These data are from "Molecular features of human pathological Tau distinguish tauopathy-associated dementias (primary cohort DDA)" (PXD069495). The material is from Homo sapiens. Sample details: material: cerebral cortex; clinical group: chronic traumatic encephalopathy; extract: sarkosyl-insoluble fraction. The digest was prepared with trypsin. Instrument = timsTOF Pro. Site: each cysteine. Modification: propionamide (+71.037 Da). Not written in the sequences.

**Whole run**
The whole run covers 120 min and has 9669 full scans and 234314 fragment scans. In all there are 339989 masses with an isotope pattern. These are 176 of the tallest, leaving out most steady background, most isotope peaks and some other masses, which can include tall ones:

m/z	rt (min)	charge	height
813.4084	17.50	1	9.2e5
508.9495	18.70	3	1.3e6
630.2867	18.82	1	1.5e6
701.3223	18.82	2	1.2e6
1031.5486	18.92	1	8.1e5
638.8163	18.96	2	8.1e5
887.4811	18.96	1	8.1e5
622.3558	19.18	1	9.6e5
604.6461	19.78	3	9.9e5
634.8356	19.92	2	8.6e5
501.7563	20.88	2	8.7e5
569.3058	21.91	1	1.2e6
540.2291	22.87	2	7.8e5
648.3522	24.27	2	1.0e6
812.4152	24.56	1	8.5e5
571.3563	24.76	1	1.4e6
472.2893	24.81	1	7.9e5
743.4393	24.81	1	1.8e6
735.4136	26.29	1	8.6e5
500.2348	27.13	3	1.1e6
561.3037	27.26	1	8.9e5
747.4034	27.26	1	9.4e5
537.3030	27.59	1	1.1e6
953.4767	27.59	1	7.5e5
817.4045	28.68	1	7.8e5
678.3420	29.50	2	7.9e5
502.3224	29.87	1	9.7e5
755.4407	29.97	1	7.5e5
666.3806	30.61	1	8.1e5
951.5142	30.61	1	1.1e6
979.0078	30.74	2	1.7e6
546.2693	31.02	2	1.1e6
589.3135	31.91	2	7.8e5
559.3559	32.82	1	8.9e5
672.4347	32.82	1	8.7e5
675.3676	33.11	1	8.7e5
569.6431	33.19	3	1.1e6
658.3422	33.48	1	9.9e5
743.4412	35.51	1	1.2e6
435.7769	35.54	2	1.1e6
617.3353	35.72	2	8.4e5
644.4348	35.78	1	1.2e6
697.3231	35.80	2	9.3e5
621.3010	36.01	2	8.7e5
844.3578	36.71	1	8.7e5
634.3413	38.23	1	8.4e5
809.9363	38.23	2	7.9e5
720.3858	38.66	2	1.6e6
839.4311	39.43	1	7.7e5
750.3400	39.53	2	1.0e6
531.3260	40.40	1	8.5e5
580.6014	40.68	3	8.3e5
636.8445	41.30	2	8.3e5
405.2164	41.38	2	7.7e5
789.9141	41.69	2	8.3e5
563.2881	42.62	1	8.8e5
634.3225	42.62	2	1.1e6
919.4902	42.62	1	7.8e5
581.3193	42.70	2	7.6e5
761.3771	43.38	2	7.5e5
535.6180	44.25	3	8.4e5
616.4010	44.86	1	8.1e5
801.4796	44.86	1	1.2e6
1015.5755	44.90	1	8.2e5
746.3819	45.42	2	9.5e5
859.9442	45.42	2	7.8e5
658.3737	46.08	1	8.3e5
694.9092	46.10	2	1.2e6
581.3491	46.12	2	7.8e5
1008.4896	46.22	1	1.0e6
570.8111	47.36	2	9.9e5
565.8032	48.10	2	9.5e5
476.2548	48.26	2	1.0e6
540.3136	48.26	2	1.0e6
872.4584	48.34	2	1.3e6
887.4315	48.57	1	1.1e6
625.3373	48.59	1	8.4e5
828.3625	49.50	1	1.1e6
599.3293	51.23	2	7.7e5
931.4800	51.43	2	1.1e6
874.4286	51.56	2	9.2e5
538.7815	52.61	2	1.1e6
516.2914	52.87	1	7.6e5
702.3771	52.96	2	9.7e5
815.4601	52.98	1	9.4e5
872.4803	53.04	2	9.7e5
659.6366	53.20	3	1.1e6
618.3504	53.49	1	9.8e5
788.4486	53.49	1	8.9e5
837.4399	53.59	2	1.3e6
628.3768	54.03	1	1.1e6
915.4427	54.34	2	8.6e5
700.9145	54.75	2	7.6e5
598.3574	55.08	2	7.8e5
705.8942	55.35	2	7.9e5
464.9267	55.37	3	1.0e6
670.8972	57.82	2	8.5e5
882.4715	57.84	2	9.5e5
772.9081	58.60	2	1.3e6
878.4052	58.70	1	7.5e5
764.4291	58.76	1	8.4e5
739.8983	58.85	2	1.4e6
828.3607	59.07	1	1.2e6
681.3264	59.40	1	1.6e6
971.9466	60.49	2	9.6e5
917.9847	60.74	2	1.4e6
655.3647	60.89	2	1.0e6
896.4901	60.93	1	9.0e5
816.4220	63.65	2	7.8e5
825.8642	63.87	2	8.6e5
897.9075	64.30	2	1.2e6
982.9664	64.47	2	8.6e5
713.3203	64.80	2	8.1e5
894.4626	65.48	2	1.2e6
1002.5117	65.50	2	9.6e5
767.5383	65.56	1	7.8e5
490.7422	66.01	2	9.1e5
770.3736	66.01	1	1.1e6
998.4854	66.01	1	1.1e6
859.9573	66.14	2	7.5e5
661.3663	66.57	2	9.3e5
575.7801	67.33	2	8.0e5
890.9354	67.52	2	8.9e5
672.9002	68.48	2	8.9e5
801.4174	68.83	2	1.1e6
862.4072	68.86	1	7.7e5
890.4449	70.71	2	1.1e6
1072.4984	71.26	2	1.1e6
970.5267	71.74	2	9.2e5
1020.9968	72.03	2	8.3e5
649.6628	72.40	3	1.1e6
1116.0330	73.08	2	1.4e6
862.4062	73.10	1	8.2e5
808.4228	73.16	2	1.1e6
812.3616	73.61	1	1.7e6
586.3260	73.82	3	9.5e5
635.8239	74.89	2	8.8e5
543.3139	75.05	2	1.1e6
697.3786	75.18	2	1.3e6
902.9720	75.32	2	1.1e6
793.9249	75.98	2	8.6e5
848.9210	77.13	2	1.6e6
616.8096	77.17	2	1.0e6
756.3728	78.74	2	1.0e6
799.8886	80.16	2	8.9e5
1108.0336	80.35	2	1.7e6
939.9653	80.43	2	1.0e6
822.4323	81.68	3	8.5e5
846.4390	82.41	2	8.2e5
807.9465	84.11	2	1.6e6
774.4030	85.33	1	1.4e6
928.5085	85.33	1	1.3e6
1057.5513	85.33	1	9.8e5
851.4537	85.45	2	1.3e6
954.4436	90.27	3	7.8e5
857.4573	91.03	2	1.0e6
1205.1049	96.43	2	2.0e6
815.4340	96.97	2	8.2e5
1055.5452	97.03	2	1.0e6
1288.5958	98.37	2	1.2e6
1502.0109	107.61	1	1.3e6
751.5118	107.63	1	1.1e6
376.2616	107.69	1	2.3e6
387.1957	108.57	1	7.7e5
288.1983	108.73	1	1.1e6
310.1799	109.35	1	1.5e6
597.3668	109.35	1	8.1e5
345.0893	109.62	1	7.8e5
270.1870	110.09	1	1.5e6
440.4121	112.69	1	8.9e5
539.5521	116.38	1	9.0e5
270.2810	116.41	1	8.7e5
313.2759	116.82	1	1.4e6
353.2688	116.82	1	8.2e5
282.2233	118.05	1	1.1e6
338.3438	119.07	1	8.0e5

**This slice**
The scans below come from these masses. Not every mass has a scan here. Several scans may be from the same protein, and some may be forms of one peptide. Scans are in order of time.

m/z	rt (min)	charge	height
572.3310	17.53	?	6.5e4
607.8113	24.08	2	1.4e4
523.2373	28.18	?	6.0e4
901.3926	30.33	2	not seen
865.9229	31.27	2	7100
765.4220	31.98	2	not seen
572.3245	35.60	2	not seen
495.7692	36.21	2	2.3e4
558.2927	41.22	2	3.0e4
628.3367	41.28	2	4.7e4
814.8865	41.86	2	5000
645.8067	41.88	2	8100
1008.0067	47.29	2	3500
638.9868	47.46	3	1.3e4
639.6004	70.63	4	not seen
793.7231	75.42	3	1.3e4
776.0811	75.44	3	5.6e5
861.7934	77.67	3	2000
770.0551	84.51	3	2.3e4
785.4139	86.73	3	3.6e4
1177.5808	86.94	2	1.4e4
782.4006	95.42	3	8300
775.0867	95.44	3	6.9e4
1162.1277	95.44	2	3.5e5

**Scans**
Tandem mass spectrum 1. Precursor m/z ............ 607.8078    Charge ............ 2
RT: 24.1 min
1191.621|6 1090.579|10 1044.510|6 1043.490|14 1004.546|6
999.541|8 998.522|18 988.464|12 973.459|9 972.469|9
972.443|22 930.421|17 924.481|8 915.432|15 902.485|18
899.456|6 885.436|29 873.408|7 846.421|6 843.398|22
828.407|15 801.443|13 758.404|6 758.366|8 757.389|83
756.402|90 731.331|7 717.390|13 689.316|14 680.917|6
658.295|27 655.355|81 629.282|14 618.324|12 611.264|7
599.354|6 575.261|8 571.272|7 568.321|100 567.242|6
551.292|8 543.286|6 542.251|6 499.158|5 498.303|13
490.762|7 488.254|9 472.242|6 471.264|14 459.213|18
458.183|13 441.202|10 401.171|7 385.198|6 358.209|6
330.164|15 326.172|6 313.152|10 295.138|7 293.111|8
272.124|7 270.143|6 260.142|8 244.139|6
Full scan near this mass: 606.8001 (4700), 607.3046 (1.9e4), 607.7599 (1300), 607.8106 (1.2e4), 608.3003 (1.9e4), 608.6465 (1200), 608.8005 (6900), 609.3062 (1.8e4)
ID: TDLETSPGAAPR [near certain]
Annotated peaks: {"313.152": "int. SPGA", "330.164": "b3", "441.202": "b4-H2O", "459.213": "b4", "471.264": "y5", "490.762": "y10-H2O++", "542.251": "b5-H2O", "551.292": "y6-NH3", "568.321": "y6", "629.282": "b6-H2O", "655.355": "y7", "756.402": "y8", "885.436": "y9", "998.522": "y10"}

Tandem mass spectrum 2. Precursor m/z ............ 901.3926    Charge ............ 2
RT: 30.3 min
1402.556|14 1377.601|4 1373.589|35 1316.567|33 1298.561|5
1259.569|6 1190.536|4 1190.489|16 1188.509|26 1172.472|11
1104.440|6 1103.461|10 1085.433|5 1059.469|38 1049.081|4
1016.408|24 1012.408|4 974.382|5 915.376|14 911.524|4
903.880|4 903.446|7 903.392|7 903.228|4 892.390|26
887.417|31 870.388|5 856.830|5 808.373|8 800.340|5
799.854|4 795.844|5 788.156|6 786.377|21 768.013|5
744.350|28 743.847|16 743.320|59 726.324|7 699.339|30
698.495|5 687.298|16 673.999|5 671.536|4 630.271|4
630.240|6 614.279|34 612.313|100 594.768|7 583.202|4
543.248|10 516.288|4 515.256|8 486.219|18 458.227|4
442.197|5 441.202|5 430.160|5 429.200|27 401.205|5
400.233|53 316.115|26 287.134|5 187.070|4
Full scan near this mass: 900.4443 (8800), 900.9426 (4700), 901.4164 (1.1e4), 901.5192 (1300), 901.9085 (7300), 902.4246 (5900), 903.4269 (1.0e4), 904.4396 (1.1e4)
ID: GEELGGAEGDTSSPDPAGR [near certain]
Annotated peaks: {"187.070": "b2", "316.115": "b3", "400.233": "y4", "401.205": "a4", "429.200": "b4", "458.227": "a5", "486.219": "b5", "515.256": "y5", "543.248": "b6", "594.768": "y12++", "612.313": "y6", "614.279": "b7", "630.271": "y13++", "687.298": "y15++", "699.339": "y7", "743.320": "b8", "743.847": "y16++", "744.350": "y16++ isotope", "786.377": "y8", "799.854": "y17-NH3++", "800.340": "b9", "808.373": "y17++", "870.388": "y9-NH3", "887.417": "y9", "892.390": "precursor-H2O++", "915.376": "b10", "1016.408": "b11", "1059.469": "y11", "1085.433": "b12-H2O", "1103.461": "b12", "1172.472": "b13-H2O", "1188.509": "y12", "1190.489": "b13", "1259.569": "y13", "1298.561": "y14-H2O", "1316.567": "y14", "1373.589": "y15", "1402.556": "b15"}

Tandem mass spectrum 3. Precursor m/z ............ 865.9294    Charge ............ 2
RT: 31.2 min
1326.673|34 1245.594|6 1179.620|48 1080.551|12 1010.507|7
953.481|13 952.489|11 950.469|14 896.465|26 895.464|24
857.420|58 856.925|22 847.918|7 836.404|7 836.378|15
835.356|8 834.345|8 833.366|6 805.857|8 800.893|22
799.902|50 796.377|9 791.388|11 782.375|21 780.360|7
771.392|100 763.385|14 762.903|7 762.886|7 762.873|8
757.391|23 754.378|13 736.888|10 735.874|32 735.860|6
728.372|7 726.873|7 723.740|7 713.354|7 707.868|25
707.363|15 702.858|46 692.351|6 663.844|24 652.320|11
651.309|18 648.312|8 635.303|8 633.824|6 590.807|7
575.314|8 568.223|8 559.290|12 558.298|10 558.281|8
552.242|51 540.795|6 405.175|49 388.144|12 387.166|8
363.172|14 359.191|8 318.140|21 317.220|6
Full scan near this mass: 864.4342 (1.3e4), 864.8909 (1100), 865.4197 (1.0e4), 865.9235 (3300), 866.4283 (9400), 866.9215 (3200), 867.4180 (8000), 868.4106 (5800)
ID: TKEQASHLGGAVFSGAGN [near certain]
Annotated peaks: {"318.140": "y4", "359.191": "b3", "387.166": "y5-H2O", "388.144": "y5-NH3", "405.175": "y5", "552.242": "y6", "558.281": "b5", "651.309": "y7", "663.844": "b13++", "707.363": "b14++", "707.868": "b14++ isotope", "726.873": "b15-H2O++", "735.874": "b15++", "762.873": "b16-NH3++", "771.392": "b16++", "782.375": "b7", "791.388": "b17-NH3++", "799.902": "b17++", "836.378": "y10", "856.925": "precursor-H2O++", "857.420": "precursor-NH3++", "895.464": "b8", "896.465": "b8 isotope", "952.489": "b9", "1080.551": "b11", "1179.620": "b12", "1326.673": "b13"}

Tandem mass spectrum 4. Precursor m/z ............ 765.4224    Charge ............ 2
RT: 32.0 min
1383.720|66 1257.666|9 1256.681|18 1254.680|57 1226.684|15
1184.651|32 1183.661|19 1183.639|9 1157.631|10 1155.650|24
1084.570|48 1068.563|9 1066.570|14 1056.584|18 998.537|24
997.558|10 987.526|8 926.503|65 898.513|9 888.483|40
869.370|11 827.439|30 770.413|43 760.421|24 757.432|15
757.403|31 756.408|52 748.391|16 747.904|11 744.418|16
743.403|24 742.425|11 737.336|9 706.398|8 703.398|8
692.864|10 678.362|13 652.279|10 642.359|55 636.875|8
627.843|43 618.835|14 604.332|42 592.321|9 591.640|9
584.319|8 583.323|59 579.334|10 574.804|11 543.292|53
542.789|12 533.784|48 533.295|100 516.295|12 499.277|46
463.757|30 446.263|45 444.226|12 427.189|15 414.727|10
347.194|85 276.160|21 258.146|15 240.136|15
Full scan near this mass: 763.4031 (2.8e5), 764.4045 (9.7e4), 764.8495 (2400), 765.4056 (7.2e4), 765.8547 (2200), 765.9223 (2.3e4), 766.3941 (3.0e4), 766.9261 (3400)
ID: TREGVVQGVASVAEK [near certain]
Annotated peaks: {"258.146": "y2-H2O", "276.160": "y2", "347.194": "y3", "427.189": "b4-NH3", "444.226": "b4", "446.263": "y4", "463.757": "b9++", "499.277": "b10++", "533.295": "y5", "533.784": "b11-H2O++", "542.789": "b11++", "543.292": "b5", "583.323": "b12-H2O++", "592.321": "b12++", "604.332": "y6", "618.835": "b13-H2O++", "627.843": "b13++", "642.359": "b6", "703.398": "y7", "742.425": "a7", "743.403": "y8-NH3", "756.408": "precursor-H2O++", "760.421": "y8", "770.413": "b7", "827.439": "b8", "888.483": "y9", "898.513": "a9", "926.503": "b9", "997.558": "b10", "1056.584": "a11", "1066.570": "b11-H2O", "1084.570": "b11", "1155.650": "a12", "1183.639": "b12", "1226.684": "a13", "1254.680": "b13", "1383.720": "b14"}

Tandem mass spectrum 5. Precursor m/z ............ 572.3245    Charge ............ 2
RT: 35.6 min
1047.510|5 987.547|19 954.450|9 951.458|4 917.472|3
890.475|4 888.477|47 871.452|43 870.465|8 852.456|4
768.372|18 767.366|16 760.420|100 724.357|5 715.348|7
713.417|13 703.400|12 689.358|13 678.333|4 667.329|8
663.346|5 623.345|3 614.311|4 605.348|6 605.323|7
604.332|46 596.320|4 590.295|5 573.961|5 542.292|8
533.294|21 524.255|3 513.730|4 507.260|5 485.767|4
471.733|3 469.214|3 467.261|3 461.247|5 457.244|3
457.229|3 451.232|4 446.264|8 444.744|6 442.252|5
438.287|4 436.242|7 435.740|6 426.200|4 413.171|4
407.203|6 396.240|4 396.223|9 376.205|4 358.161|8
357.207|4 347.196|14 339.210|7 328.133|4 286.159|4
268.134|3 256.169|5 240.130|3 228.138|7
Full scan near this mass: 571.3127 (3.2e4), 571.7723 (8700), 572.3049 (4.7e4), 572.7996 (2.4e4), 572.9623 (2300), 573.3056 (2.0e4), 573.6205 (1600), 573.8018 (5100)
Relative to scan 4, the neutral mass is about 386.20 Da lighter. The peaks in common include scan 4's y3, y4, y5, y6, y7, y8 and y9. Moved by the same mass: scan 4's b6 to 256.169 (b3 here).
ID: GVVQGVASVAEK [near certain]
Annotated peaks: {"256.169": "b3", "347.196": "y3", "435.740": "y9-H2O++", "444.744": "y9++", "446.264": "y4", "485.767": "y10-NH3++", "533.294": "y5", "604.332": "y6", "703.400": "y7", "760.420": "y8", "870.465": "y9-H2O", "871.452": "y9-NH3", "888.477": "y9", "987.547": "y10"}

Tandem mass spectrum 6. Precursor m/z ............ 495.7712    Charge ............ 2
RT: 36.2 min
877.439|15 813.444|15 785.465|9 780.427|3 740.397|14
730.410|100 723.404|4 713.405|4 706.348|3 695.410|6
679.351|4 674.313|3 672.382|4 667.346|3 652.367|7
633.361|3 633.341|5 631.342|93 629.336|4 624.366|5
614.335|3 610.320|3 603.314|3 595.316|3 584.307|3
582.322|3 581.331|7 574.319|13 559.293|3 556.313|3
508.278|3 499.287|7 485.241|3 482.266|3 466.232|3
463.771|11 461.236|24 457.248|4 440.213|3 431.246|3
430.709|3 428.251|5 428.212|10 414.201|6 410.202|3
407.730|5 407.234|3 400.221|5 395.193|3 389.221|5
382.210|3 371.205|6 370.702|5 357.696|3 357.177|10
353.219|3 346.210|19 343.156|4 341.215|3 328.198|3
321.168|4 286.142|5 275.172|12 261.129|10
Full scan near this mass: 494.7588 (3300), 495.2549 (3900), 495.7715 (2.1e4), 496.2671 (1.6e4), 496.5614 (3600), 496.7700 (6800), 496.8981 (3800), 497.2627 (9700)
ID: LM[Oxidation]VGLDAAGK [near certain]
Annotated peaks: {"261.129": "b2", "275.172": "y3", "286.142": "int. GLD", "328.198": "y4-H2O", "346.210": "y4", "353.219": "b4-CH4SO", "357.177": "int. GLDA", "430.709": "y9-NH3++", "461.236": "y5", "463.771": "precursor-CH4SO++", "556.313": "y6-H2O", "574.319": "y6", "581.331": "b6-CH4SO", "631.342": "y7", "652.367": "b7-CH4SO", "723.404": "b8-CH4SO", "730.410": "y8", "780.427": "b9-CH4SO", "813.444": "y9-CH4SO", "877.439": "y9"}

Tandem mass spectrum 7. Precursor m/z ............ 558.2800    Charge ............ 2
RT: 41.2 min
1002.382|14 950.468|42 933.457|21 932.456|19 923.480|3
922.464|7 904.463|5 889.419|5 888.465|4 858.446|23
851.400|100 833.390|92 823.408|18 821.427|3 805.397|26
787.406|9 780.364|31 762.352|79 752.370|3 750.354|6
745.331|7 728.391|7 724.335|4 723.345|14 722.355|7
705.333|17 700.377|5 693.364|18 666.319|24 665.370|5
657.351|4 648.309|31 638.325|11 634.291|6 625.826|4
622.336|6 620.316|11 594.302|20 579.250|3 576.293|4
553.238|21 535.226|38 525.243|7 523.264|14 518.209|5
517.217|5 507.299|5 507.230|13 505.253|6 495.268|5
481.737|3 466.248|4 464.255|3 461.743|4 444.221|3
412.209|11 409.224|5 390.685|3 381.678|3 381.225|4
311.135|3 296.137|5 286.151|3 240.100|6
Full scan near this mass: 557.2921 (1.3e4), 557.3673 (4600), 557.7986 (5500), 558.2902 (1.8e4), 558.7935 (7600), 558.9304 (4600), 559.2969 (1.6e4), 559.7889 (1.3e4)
ID: EQASHLGGAVF [near certain]
Annotated peaks: {"240.100": "b2-H2O", "296.137": "int. ASH", "311.135": "b3-H2O", "381.678": "b8-H2O++", "390.685": "b8++", "525.243": "a5", "535.226": "b5-H2O", "553.238": "b5", "638.325": "a6", "648.309": "b6-H2O", "666.319": "b6", "700.377": "y7", "705.333": "b7-H2O", "723.345": "b7", "752.370": "a8", "762.352": "b8-H2O", "780.364": "b8", "787.406": "y8", "823.408": "a9", "833.390": "b9-H2O", "851.400": "b9", "858.446": "y9", "932.456": "b10-H2O", "933.457": "b10-H2O isotope", "950.468": "b10"}

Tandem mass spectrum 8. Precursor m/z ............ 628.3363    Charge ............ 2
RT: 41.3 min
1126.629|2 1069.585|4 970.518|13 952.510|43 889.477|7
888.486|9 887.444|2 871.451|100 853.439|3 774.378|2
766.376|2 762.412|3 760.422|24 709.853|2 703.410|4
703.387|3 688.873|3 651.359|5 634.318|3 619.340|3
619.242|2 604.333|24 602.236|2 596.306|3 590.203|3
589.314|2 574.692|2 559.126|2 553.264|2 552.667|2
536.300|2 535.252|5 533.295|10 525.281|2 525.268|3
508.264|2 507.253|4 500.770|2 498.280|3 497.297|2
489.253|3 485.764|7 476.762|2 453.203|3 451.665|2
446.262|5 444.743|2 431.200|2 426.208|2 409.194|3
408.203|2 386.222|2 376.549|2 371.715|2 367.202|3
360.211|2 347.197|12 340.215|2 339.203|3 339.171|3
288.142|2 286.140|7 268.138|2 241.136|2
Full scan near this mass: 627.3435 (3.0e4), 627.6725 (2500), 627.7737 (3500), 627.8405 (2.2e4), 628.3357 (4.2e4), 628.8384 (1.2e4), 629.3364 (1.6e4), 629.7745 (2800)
ID: not identified

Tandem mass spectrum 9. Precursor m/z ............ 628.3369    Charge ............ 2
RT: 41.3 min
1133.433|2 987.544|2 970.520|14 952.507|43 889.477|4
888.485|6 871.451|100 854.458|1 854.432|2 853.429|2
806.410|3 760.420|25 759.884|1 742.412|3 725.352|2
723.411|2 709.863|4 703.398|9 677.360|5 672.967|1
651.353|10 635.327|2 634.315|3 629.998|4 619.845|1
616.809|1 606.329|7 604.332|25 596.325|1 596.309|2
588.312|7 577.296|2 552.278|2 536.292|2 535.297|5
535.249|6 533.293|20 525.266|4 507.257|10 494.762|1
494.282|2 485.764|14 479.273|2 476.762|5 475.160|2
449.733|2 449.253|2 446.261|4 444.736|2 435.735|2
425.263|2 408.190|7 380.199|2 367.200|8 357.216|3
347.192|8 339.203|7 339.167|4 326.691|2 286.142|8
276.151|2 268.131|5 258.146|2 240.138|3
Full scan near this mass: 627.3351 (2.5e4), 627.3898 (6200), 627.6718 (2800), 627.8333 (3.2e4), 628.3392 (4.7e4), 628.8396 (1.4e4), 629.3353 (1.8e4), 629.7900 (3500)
ID: unassigned

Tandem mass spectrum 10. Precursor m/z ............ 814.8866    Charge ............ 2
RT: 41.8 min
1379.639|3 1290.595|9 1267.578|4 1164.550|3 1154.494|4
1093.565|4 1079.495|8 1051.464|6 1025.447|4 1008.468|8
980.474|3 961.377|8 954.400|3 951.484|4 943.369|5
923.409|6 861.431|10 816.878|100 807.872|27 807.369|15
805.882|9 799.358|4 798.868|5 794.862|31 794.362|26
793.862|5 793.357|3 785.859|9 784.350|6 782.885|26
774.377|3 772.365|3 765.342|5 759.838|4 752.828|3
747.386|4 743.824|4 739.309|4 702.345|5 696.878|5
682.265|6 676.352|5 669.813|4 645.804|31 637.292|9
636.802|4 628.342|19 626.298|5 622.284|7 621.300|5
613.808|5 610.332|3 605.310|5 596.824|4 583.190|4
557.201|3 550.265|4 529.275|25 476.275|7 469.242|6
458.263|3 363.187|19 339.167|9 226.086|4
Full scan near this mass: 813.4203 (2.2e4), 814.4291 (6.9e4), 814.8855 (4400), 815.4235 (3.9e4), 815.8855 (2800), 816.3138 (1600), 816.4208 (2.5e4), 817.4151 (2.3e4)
ID: QD[Dehydrated]LPNAM[Oxidation]NAAEITDK [very likely]
Annotated peaks: {"226.086": "b2", "339.167": "b3", "363.187": "y3", "458.263": "y4-H2O", "476.275": "y4", "550.265": "b5", "605.310": "y5", "613.808": "y12-CH4SO++", "621.300": "b6", "636.802": "y12-H2O++", "637.292": "y12-NH3++", "645.804": "y12++", "676.352": "y6", "702.345": "y13++", "747.386": "y7", "782.885": "precursor-CH4SO++", "805.882": "precursor-H2O++", "861.431": "y8", "1008.468": "y9", "1079.495": "y10", "1290.595": "y12"}

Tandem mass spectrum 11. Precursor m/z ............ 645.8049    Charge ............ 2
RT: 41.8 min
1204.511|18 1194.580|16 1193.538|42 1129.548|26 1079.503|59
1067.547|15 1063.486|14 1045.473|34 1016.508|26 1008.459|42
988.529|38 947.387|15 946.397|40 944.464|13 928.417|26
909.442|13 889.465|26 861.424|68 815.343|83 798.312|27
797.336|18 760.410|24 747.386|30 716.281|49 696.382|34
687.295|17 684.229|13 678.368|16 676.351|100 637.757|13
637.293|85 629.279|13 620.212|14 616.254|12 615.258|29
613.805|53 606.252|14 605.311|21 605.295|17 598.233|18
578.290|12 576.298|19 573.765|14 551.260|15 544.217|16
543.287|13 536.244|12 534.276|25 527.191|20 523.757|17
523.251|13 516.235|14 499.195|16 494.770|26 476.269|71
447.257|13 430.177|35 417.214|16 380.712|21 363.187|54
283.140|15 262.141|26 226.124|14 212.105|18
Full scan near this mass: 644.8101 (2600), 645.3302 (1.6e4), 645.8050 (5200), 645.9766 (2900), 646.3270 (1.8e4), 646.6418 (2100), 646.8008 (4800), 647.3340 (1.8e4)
Relative to scan 10, the neutral mass is about 338.16 Da lighter. The two peak together, so the shorter may have broken off the longer in the ion source. Recurring here: that scan's y3, y4, y5, y6, y7, y8, y9 and y10. Moved by the same mass: that scan's b5 to 212.105 (b2 here), b6 to 283.140 (b3 here).
ID: PNAM[Oxidation]NAAEITDK [near certain]
Annotated peaks: {"212.105": "b2", "262.141": "y2", "283.140": "b3", "363.187": "y3", "430.177": "b4", "476.269": "y4", "527.191": "b5-NH3", "544.217": "b5", "551.260": "b6-CH4SO", "598.233": "b6-NH3", "605.311": "y5", "613.805": "precursor-CH4SO++", "615.258": "b6", "637.293": "precursor-NH3++", "676.351": "y6", "747.386": "y7", "797.336": "b8-H2O", "798.312": "b8-NH3", "815.343": "b8", "861.424": "y8", "928.417": "b9", "944.464": "y9-CH4SO", "1008.459": "y9", "1079.503": "y10", "1129.548": "y11-CH4SO", "1193.538": "y11"}

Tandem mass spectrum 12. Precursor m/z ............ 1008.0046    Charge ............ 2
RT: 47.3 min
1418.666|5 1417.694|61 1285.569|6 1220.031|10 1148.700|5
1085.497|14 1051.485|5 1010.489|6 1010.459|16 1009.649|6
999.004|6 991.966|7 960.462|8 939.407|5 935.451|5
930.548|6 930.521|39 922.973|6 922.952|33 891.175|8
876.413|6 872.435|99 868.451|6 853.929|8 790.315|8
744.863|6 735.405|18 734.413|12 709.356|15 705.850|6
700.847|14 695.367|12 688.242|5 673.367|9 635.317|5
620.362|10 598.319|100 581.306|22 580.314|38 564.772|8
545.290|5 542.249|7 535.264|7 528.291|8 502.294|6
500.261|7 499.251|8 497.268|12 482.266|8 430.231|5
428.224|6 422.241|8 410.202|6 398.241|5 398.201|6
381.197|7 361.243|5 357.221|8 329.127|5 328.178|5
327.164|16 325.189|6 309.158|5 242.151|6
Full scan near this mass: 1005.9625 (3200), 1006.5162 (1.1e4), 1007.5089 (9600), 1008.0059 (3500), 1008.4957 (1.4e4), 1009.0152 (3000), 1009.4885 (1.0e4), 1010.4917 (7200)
ID: AVTPASAPDCTPVNSATTLK [very likely]
Annotated peaks: {"327.164": "int. PASA", "361.243": "y3", "398.201": "int. PVNS", "422.241": "b5-H2O", "580.314": "b7-H2O", "598.319": "b7", "620.362": "y6", "695.367": "b8", "700.847": "y13-NH3++", "709.356": "y13++", "734.413": "y7", "744.863": "y14++", "872.435": "y17++", "922.952": "y18++", "930.521": "y9", "999.004": "precursor-H2O++", "1085.497": "b11", "1417.694": "y13"}

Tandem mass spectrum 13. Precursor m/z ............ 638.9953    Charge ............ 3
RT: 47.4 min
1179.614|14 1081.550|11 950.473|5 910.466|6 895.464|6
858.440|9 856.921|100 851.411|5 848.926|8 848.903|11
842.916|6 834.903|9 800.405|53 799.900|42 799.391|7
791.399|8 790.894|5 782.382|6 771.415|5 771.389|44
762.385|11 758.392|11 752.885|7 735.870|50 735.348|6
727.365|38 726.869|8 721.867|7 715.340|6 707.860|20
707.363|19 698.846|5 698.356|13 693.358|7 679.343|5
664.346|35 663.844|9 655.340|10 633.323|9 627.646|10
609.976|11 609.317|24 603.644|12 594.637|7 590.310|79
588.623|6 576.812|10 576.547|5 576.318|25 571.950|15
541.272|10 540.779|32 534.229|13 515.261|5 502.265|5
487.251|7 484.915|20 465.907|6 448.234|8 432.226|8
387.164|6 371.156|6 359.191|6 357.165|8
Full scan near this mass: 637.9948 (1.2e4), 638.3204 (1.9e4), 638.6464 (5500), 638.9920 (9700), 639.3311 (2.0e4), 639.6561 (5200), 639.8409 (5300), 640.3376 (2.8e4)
Relative to scan 3, this peptide measures about 184.12 Da heavier. Recurring here: that scan's b7, b8, b12, b13++, b14++, b15++, b16++ and b17++. Moved by the same mass: scan 3's y4 to 502.265 (y6 here).
ID: TKEQASHLGGAVFSGAGNIA [near certain]
Annotated peaks: {"359.191": "b3", "448.234": "b8++", "487.251": "b4", "502.265": "y6", "540.779": "b11++", "590.310": "b12++", "633.323": "precursor-NH3+++", "663.844": "b13++", "679.343": "y15++", "698.356": "b14-H2O++", "698.846": "b14-NH3++", "707.363": "b14++", "707.860": "b14++ isotope", "726.869": "b15-H2O++", "727.365": "b15-NH3++", "735.870": "b15++", "762.385": "b16-H2O++", "771.389": "b16++", "782.382": "b7", "790.894": "b17-H2O++", "791.399": "b17-H2O++ isotope", "799.900": "b17++", "800.405": "b17++ isotope", "834.903": "y18-NH3++", "856.921": "b18++", "895.464": "b8", "1179.614": "b12"}

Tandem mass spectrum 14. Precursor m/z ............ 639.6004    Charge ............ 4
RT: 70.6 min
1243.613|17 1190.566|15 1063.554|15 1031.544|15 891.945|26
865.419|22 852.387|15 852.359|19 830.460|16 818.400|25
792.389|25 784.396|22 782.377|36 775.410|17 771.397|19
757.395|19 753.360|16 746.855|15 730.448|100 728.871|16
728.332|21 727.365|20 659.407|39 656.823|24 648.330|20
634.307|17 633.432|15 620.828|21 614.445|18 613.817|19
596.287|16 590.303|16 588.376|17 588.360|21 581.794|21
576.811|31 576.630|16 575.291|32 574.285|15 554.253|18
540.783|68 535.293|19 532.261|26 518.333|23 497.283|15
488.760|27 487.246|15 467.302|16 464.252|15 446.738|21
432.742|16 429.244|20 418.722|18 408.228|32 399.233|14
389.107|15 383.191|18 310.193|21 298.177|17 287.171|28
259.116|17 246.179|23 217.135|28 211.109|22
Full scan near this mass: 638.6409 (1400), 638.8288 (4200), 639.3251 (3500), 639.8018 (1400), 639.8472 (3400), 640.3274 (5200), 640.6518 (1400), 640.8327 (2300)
Against scan 13, the neutral mass is about 640.41 Da heavier. Recurring here: that scan's b4, b7, b11++, b12++ and b16++.
ID: TKEQASHLGGAVFSGAGNIAAATGLVK [very likely]
Annotated peaks: {"246.179": "y2", "487.246": "b4", "532.261": "b11-NH3++", "540.783": "b11++", "581.794": "b12-NH3++", "588.376": "y6", "590.303": "b12++", "659.407": "y7", "727.365": "b15-NH3++", "730.448": "y8", "771.397": "b16++", "782.377": "b7"}

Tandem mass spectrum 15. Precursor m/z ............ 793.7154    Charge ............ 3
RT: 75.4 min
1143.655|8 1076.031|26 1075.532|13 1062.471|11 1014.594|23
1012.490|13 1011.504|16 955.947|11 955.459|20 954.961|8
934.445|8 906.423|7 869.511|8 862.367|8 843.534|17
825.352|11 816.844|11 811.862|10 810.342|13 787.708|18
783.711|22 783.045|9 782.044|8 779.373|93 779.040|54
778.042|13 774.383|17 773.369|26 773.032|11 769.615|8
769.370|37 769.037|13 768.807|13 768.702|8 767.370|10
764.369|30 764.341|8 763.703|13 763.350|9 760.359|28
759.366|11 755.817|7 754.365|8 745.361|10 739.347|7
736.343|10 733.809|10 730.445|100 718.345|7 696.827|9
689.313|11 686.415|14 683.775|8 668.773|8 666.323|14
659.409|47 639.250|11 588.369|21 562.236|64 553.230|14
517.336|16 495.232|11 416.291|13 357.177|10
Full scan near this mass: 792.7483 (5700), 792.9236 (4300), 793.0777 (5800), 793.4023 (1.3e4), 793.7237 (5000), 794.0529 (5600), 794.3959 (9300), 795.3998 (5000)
ID: not identified

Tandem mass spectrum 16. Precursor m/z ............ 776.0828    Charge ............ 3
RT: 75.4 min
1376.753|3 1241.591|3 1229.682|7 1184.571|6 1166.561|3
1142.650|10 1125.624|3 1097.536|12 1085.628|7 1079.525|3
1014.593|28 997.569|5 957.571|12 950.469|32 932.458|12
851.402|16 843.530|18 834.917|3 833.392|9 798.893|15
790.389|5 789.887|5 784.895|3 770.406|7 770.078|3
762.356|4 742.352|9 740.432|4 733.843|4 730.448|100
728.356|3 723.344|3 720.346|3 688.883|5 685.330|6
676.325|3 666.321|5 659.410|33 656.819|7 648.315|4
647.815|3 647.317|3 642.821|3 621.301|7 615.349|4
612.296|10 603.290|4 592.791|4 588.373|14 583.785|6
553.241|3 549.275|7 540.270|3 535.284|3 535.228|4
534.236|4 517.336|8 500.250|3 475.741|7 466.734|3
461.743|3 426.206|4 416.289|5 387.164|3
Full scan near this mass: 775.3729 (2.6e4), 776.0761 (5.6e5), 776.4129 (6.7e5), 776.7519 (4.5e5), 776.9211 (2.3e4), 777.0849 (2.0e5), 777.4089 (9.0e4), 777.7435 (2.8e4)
Compared with scan 14, the neutral mass is about 229.15 Da lighter. The peaks in common include scan 14's y6, y7 and y8. Moved by the same mass, divided by the ion's charge: that scan's b7 to 553.241 (b5 here), b11++ to 426.206 (b9++ here), b12++ to 475.741 (b10++ here), b16++ to 656.819 (b14++ here).
ID: EQASHLGGAVFSGAGNIAAATGLVK [near certain]
Annotated peaks: {"416.289": "y4", "426.206": "b9++", "466.734": "b10-H2O++", "475.741": "b10++", "517.336": "y5", "535.228": "b5-H2O", "540.270": "b11-H2O++", "549.275": "b11++", "553.241": "b5", "583.785": "b12-H2O++", "588.373": "y6", "592.791": "b12++", "612.296": "b13-H2O++", "615.349": "y14++", "621.301": "b13++", "647.815": "b14-H2O++", "648.315": "b6-H2O", "656.819": "b14++", "659.410": "y7", "666.321": "b6", "676.325": "b15-H2O++", "685.330": "b15++", "688.883": "y15++", "723.344": "b7", "730.448": "y8", "733.843": "b16-NH3++", "742.352": "b16++", "762.356": "b8-H2O", "770.078": "precursor-H2O+++", "770.406": "precursor-NH3+++", "789.887": "b17-H2O++", "790.389": "b17-NH3++", "798.893": "b17++", "833.392": "b9-H2O", "843.530": "y9", "851.402": "b9", "932.458": "b10-H2O", "950.469": "b10", "957.571": "y10", "997.569": "y11-NH3", "1014.593": "y11", "1079.525": "b11-H2O", "1085.628": "y12", "1097.536": "b11", "1125.624": "y13-NH3", "1142.650": "y13", "1166.561": "b12-H2O", "1184.571": "b12", "1229.682": "y14", "1241.591": "b13", "1376.753": "y15"}

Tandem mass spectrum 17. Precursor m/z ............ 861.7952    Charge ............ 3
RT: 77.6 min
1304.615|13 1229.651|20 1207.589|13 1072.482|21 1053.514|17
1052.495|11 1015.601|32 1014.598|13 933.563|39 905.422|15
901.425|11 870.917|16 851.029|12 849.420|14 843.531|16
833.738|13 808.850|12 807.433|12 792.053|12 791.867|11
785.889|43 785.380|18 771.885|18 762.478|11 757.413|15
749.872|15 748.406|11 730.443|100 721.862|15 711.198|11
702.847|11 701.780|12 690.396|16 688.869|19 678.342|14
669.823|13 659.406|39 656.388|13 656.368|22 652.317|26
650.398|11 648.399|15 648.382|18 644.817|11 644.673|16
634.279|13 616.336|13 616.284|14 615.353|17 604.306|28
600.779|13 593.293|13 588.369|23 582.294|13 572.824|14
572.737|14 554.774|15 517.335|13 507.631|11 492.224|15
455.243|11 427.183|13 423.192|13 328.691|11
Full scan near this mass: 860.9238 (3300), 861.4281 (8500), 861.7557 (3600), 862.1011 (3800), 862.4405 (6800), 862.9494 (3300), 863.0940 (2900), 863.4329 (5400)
ID: unidentified

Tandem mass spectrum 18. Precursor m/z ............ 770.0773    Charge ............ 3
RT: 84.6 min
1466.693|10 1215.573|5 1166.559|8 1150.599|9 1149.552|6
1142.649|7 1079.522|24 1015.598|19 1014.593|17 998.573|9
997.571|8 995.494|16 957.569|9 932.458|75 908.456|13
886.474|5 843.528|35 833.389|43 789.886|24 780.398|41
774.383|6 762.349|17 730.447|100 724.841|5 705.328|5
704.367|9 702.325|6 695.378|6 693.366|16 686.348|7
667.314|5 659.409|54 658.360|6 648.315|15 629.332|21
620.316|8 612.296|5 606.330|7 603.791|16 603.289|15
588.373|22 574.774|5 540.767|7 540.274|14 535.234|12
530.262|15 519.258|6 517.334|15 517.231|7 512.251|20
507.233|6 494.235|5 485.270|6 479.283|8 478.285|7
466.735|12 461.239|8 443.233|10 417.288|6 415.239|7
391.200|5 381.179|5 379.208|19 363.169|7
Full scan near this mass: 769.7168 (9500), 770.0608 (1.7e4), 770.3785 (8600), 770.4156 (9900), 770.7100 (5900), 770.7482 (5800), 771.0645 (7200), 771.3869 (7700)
ID: [Glu->pyro-Glu]-EQASHLGGAVFSGAGNIAAATGLVK [toss-up]
Annotated peaks: {"363.169": "int. FSGA", "391.200": "int. VFSG", "466.735": "b10++", "479.283": "y10++", "507.233": "a5", "517.334": "y5", "535.234": "b5", "540.274": "b11++", "574.774": "b12-H2O++", "588.373": "y6", "603.289": "b13-H2O++", "603.791": "b13-NH3++", "606.330": "y14-H2O++", "612.296": "b13++", "620.316": "a6", "648.315": "b6", "659.409": "y7", "667.314": "b15-H2O++", "705.328": "b7", "724.841": "b16-NH3++", "730.447": "y8", "762.349": "b8", "789.886": "b17++", "833.389": "b9", "843.528": "y9", "932.458": "b10", "957.569": "y10", "997.571": "y11-NH3", "998.573": "y11-NH3 isotope", "1014.593": "y11", "1015.598": "y11 isotope", "1079.522": "b11", "1142.649": "y13", "1149.552": "b12-NH3", "1166.559": "b12"}

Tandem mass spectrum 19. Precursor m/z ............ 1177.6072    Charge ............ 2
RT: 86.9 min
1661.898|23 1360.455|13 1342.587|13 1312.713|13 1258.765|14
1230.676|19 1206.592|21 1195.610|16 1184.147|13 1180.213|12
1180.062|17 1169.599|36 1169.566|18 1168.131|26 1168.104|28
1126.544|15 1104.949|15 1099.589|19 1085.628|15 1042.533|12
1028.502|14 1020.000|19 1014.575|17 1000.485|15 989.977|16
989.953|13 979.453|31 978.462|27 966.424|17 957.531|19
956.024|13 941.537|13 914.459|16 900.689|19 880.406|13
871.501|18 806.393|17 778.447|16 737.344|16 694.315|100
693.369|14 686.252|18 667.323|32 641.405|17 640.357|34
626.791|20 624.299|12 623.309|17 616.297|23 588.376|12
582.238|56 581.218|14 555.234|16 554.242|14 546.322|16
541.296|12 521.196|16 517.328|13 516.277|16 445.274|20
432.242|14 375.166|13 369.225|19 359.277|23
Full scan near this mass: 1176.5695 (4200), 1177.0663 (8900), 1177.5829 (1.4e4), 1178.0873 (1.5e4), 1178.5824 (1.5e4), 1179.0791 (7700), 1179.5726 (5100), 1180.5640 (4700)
ID: [Formyl]-EQASHLGGAVFSGAGNIAAATGLVK [long shot]
Annotated peaks: {"517.328": "y5", "588.376": "y6", "694.315": "b6", "956.024": "y21++", "978.462": "b10", "1085.628": "y12"}

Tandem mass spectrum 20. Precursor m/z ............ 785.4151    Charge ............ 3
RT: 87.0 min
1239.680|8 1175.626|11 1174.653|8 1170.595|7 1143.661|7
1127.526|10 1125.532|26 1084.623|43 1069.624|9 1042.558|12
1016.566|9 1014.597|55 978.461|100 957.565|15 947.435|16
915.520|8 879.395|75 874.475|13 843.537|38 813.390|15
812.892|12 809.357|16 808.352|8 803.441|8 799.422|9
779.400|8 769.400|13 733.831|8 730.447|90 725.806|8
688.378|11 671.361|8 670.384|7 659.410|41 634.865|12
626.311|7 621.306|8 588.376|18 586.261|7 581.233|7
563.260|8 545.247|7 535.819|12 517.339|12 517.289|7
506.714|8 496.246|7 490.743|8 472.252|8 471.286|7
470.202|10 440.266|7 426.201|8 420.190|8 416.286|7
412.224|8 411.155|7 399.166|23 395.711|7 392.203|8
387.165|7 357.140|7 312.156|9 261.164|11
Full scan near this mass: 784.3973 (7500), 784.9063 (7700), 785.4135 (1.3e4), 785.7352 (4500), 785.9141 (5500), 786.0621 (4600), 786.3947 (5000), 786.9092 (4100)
Compared with scan 16, the neutral mass is about 28.00 Da heavier. The peaks in common include that scan's y4, y5, y6, y7, y8, y9, y10 and y11. Shifted by that mass, divided by the ion's charge: scan 16's b5 to 581.233, b9 to 879.395, b10 to 978.461, b11 to 1125.532, b11++ to 563.260.
ID: [Formyl]-EQASHLGGAVFSGAGNIAAATGLVK [likely]
Annotated peaks: {"357.140": "b3", "416.286": "y4", "517.339": "y5", "563.260": "b11++", "581.233": "b5", "588.376": "y6", "659.410": "y7", "730.447": "y8", "779.400": "precursor-H2O+++", "808.352": "b8", "812.892": "b17++", "813.390": "b17++ isotope", "843.537": "y9", "879.395": "b9", "957.565": "y10", "978.461": "b10", "1014.597": "y11", "1125.532": "b11"}

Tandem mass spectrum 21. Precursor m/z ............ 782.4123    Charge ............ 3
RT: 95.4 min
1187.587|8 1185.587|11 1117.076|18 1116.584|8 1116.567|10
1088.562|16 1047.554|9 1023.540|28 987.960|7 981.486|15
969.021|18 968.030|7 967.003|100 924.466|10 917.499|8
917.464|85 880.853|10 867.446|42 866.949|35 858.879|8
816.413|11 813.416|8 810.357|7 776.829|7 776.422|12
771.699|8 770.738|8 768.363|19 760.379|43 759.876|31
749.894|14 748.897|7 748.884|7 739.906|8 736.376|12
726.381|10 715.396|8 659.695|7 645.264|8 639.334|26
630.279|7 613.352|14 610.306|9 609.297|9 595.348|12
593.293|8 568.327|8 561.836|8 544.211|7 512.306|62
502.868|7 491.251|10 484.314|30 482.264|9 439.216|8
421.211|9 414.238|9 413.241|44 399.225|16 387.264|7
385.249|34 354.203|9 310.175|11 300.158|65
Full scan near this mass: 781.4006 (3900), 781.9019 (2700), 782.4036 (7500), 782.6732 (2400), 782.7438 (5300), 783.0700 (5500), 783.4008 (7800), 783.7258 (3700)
ID: no reliable match

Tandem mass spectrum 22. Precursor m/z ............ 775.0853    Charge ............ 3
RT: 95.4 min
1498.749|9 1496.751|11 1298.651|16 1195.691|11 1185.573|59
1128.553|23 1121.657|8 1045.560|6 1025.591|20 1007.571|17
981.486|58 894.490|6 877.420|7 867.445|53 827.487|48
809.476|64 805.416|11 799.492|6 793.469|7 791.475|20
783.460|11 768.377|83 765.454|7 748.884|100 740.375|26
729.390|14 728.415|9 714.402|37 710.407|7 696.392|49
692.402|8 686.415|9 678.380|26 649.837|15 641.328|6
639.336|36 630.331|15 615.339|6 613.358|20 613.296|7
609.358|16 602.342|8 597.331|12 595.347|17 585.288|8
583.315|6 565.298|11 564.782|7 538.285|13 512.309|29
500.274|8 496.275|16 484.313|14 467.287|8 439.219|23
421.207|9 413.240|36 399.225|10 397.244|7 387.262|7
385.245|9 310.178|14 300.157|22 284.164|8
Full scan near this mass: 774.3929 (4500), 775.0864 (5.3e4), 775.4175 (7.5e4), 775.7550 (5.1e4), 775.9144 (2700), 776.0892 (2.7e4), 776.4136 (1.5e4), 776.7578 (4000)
ID: LGEIVTTIPTIGFNVETVEYK [near certain]
Annotated peaks: {"300.157": "b3", "310.178": "y2", "385.245": "a4", "399.225": "int. GEIV", "413.240": "b4", "421.207": "y3-H2O", "439.219": "y3", "484.313": "a5", "512.309": "b5", "538.285": "y4", "564.782": "y9++", "595.347": "b6-H2O", "613.358": "b6", "639.336": "y5", "641.328": "y11-NH3++", "649.837": "y11++", "696.392": "b7-H2O", "714.402": "b7", "740.375": "y13-NH3++", "748.884": "y13++", "768.377": "y6", "799.492": "a8", "805.416": "y14++", "809.476": "b8-H2O", "827.487": "b8", "867.445": "y7", "981.486": "y8", "1007.571": "b10-H2O", "1025.591": "b10", "1128.553": "y9", "1185.573": "y10", "1195.691": "b12", "1298.651": "y11", "1496.751": "y13"}

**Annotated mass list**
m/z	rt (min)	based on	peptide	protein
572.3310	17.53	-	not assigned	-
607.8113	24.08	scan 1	TDLETSPGAAPR	CARMIL2
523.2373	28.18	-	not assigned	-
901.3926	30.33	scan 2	GEELGGAEGDTSSPDPAGR	CARMIL2
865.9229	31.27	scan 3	TKEQASHLGGAVFSGAGN	SNCB
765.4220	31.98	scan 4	TREGVVQGVASVAEK	SNCB
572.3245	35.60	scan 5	GVVQGVASVAEK	SNCB
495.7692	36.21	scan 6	LM[Oxidation]VGLDAAGK	ARF1 (or a close relative)
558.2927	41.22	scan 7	EQASHLGGAVF	SNCB
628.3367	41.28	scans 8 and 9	not assigned	-
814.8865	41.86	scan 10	QD[Dehydrated]LPNAM[Oxidation]NAAEITDK	ARF1 (or a close relative)
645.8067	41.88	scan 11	PNAM[Oxidation]NAAEITDK	ARF1 (or a close relative)
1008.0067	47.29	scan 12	AVTPASAPDCTPVNSATTLK	AFAP1L2
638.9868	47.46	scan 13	TKEQASHLGGAVFSGAGNIA	SNCB
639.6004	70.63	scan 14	TKEQASHLGGAVFSGAGNIAAATGLVK	SNCB
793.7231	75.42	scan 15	not assigned	-
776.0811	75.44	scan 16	EQASHLGGAVFSGAGNIAAATGLVK	SNCB
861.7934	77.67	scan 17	not assigned	-
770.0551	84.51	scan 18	[Glu->pyro-Glu]-EQASHLGGAVFSGAGNIAAATGLVK (only a guess)	SNCB, if the peptide is right
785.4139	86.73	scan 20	[Formyl]-EQASHLGGAVFSGAGNIAAATGLVK (uncertain)	SNCB, if the peptide is right
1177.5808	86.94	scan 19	[Formyl]-EQASHLGGAVFSGAGNIAAATGLVK (only a guess)	SNCB, if the peptide is right
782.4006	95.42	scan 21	not assigned	-
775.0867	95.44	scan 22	LGEIVTTIPTIGFNVETVEYK	ARF1 (or a close relative)
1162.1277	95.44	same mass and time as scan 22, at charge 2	LGEIVTTIPTIGFNVETVEYK	ARF1 (or a close relative)

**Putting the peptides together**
- Scans 1 and 2: 2 peptides of Capping protein, Arp2/3 and myosin-I linker protein 2 (CARMIL2, Q6F5E8). These scans cover residues 1115-1126 and 1145-1163 of its 1435 residues.
- Scans 3, 4, 5, 7, 13, 14 and 16: 7 peptides of Beta-synuclein (SNCB, Q16143). These scans cover residues 44-85 of its 134 residues. Scans 18, 19 and 20 may belong here too.
- Scans 6, 10, 11 and 22: 4 peptides of ADP-ribosylation factor 1 (ARF1, P84077). These scans cover residues 21-30, 39-59 and 128-142 of its 181 residues. Each could also come from a close relative.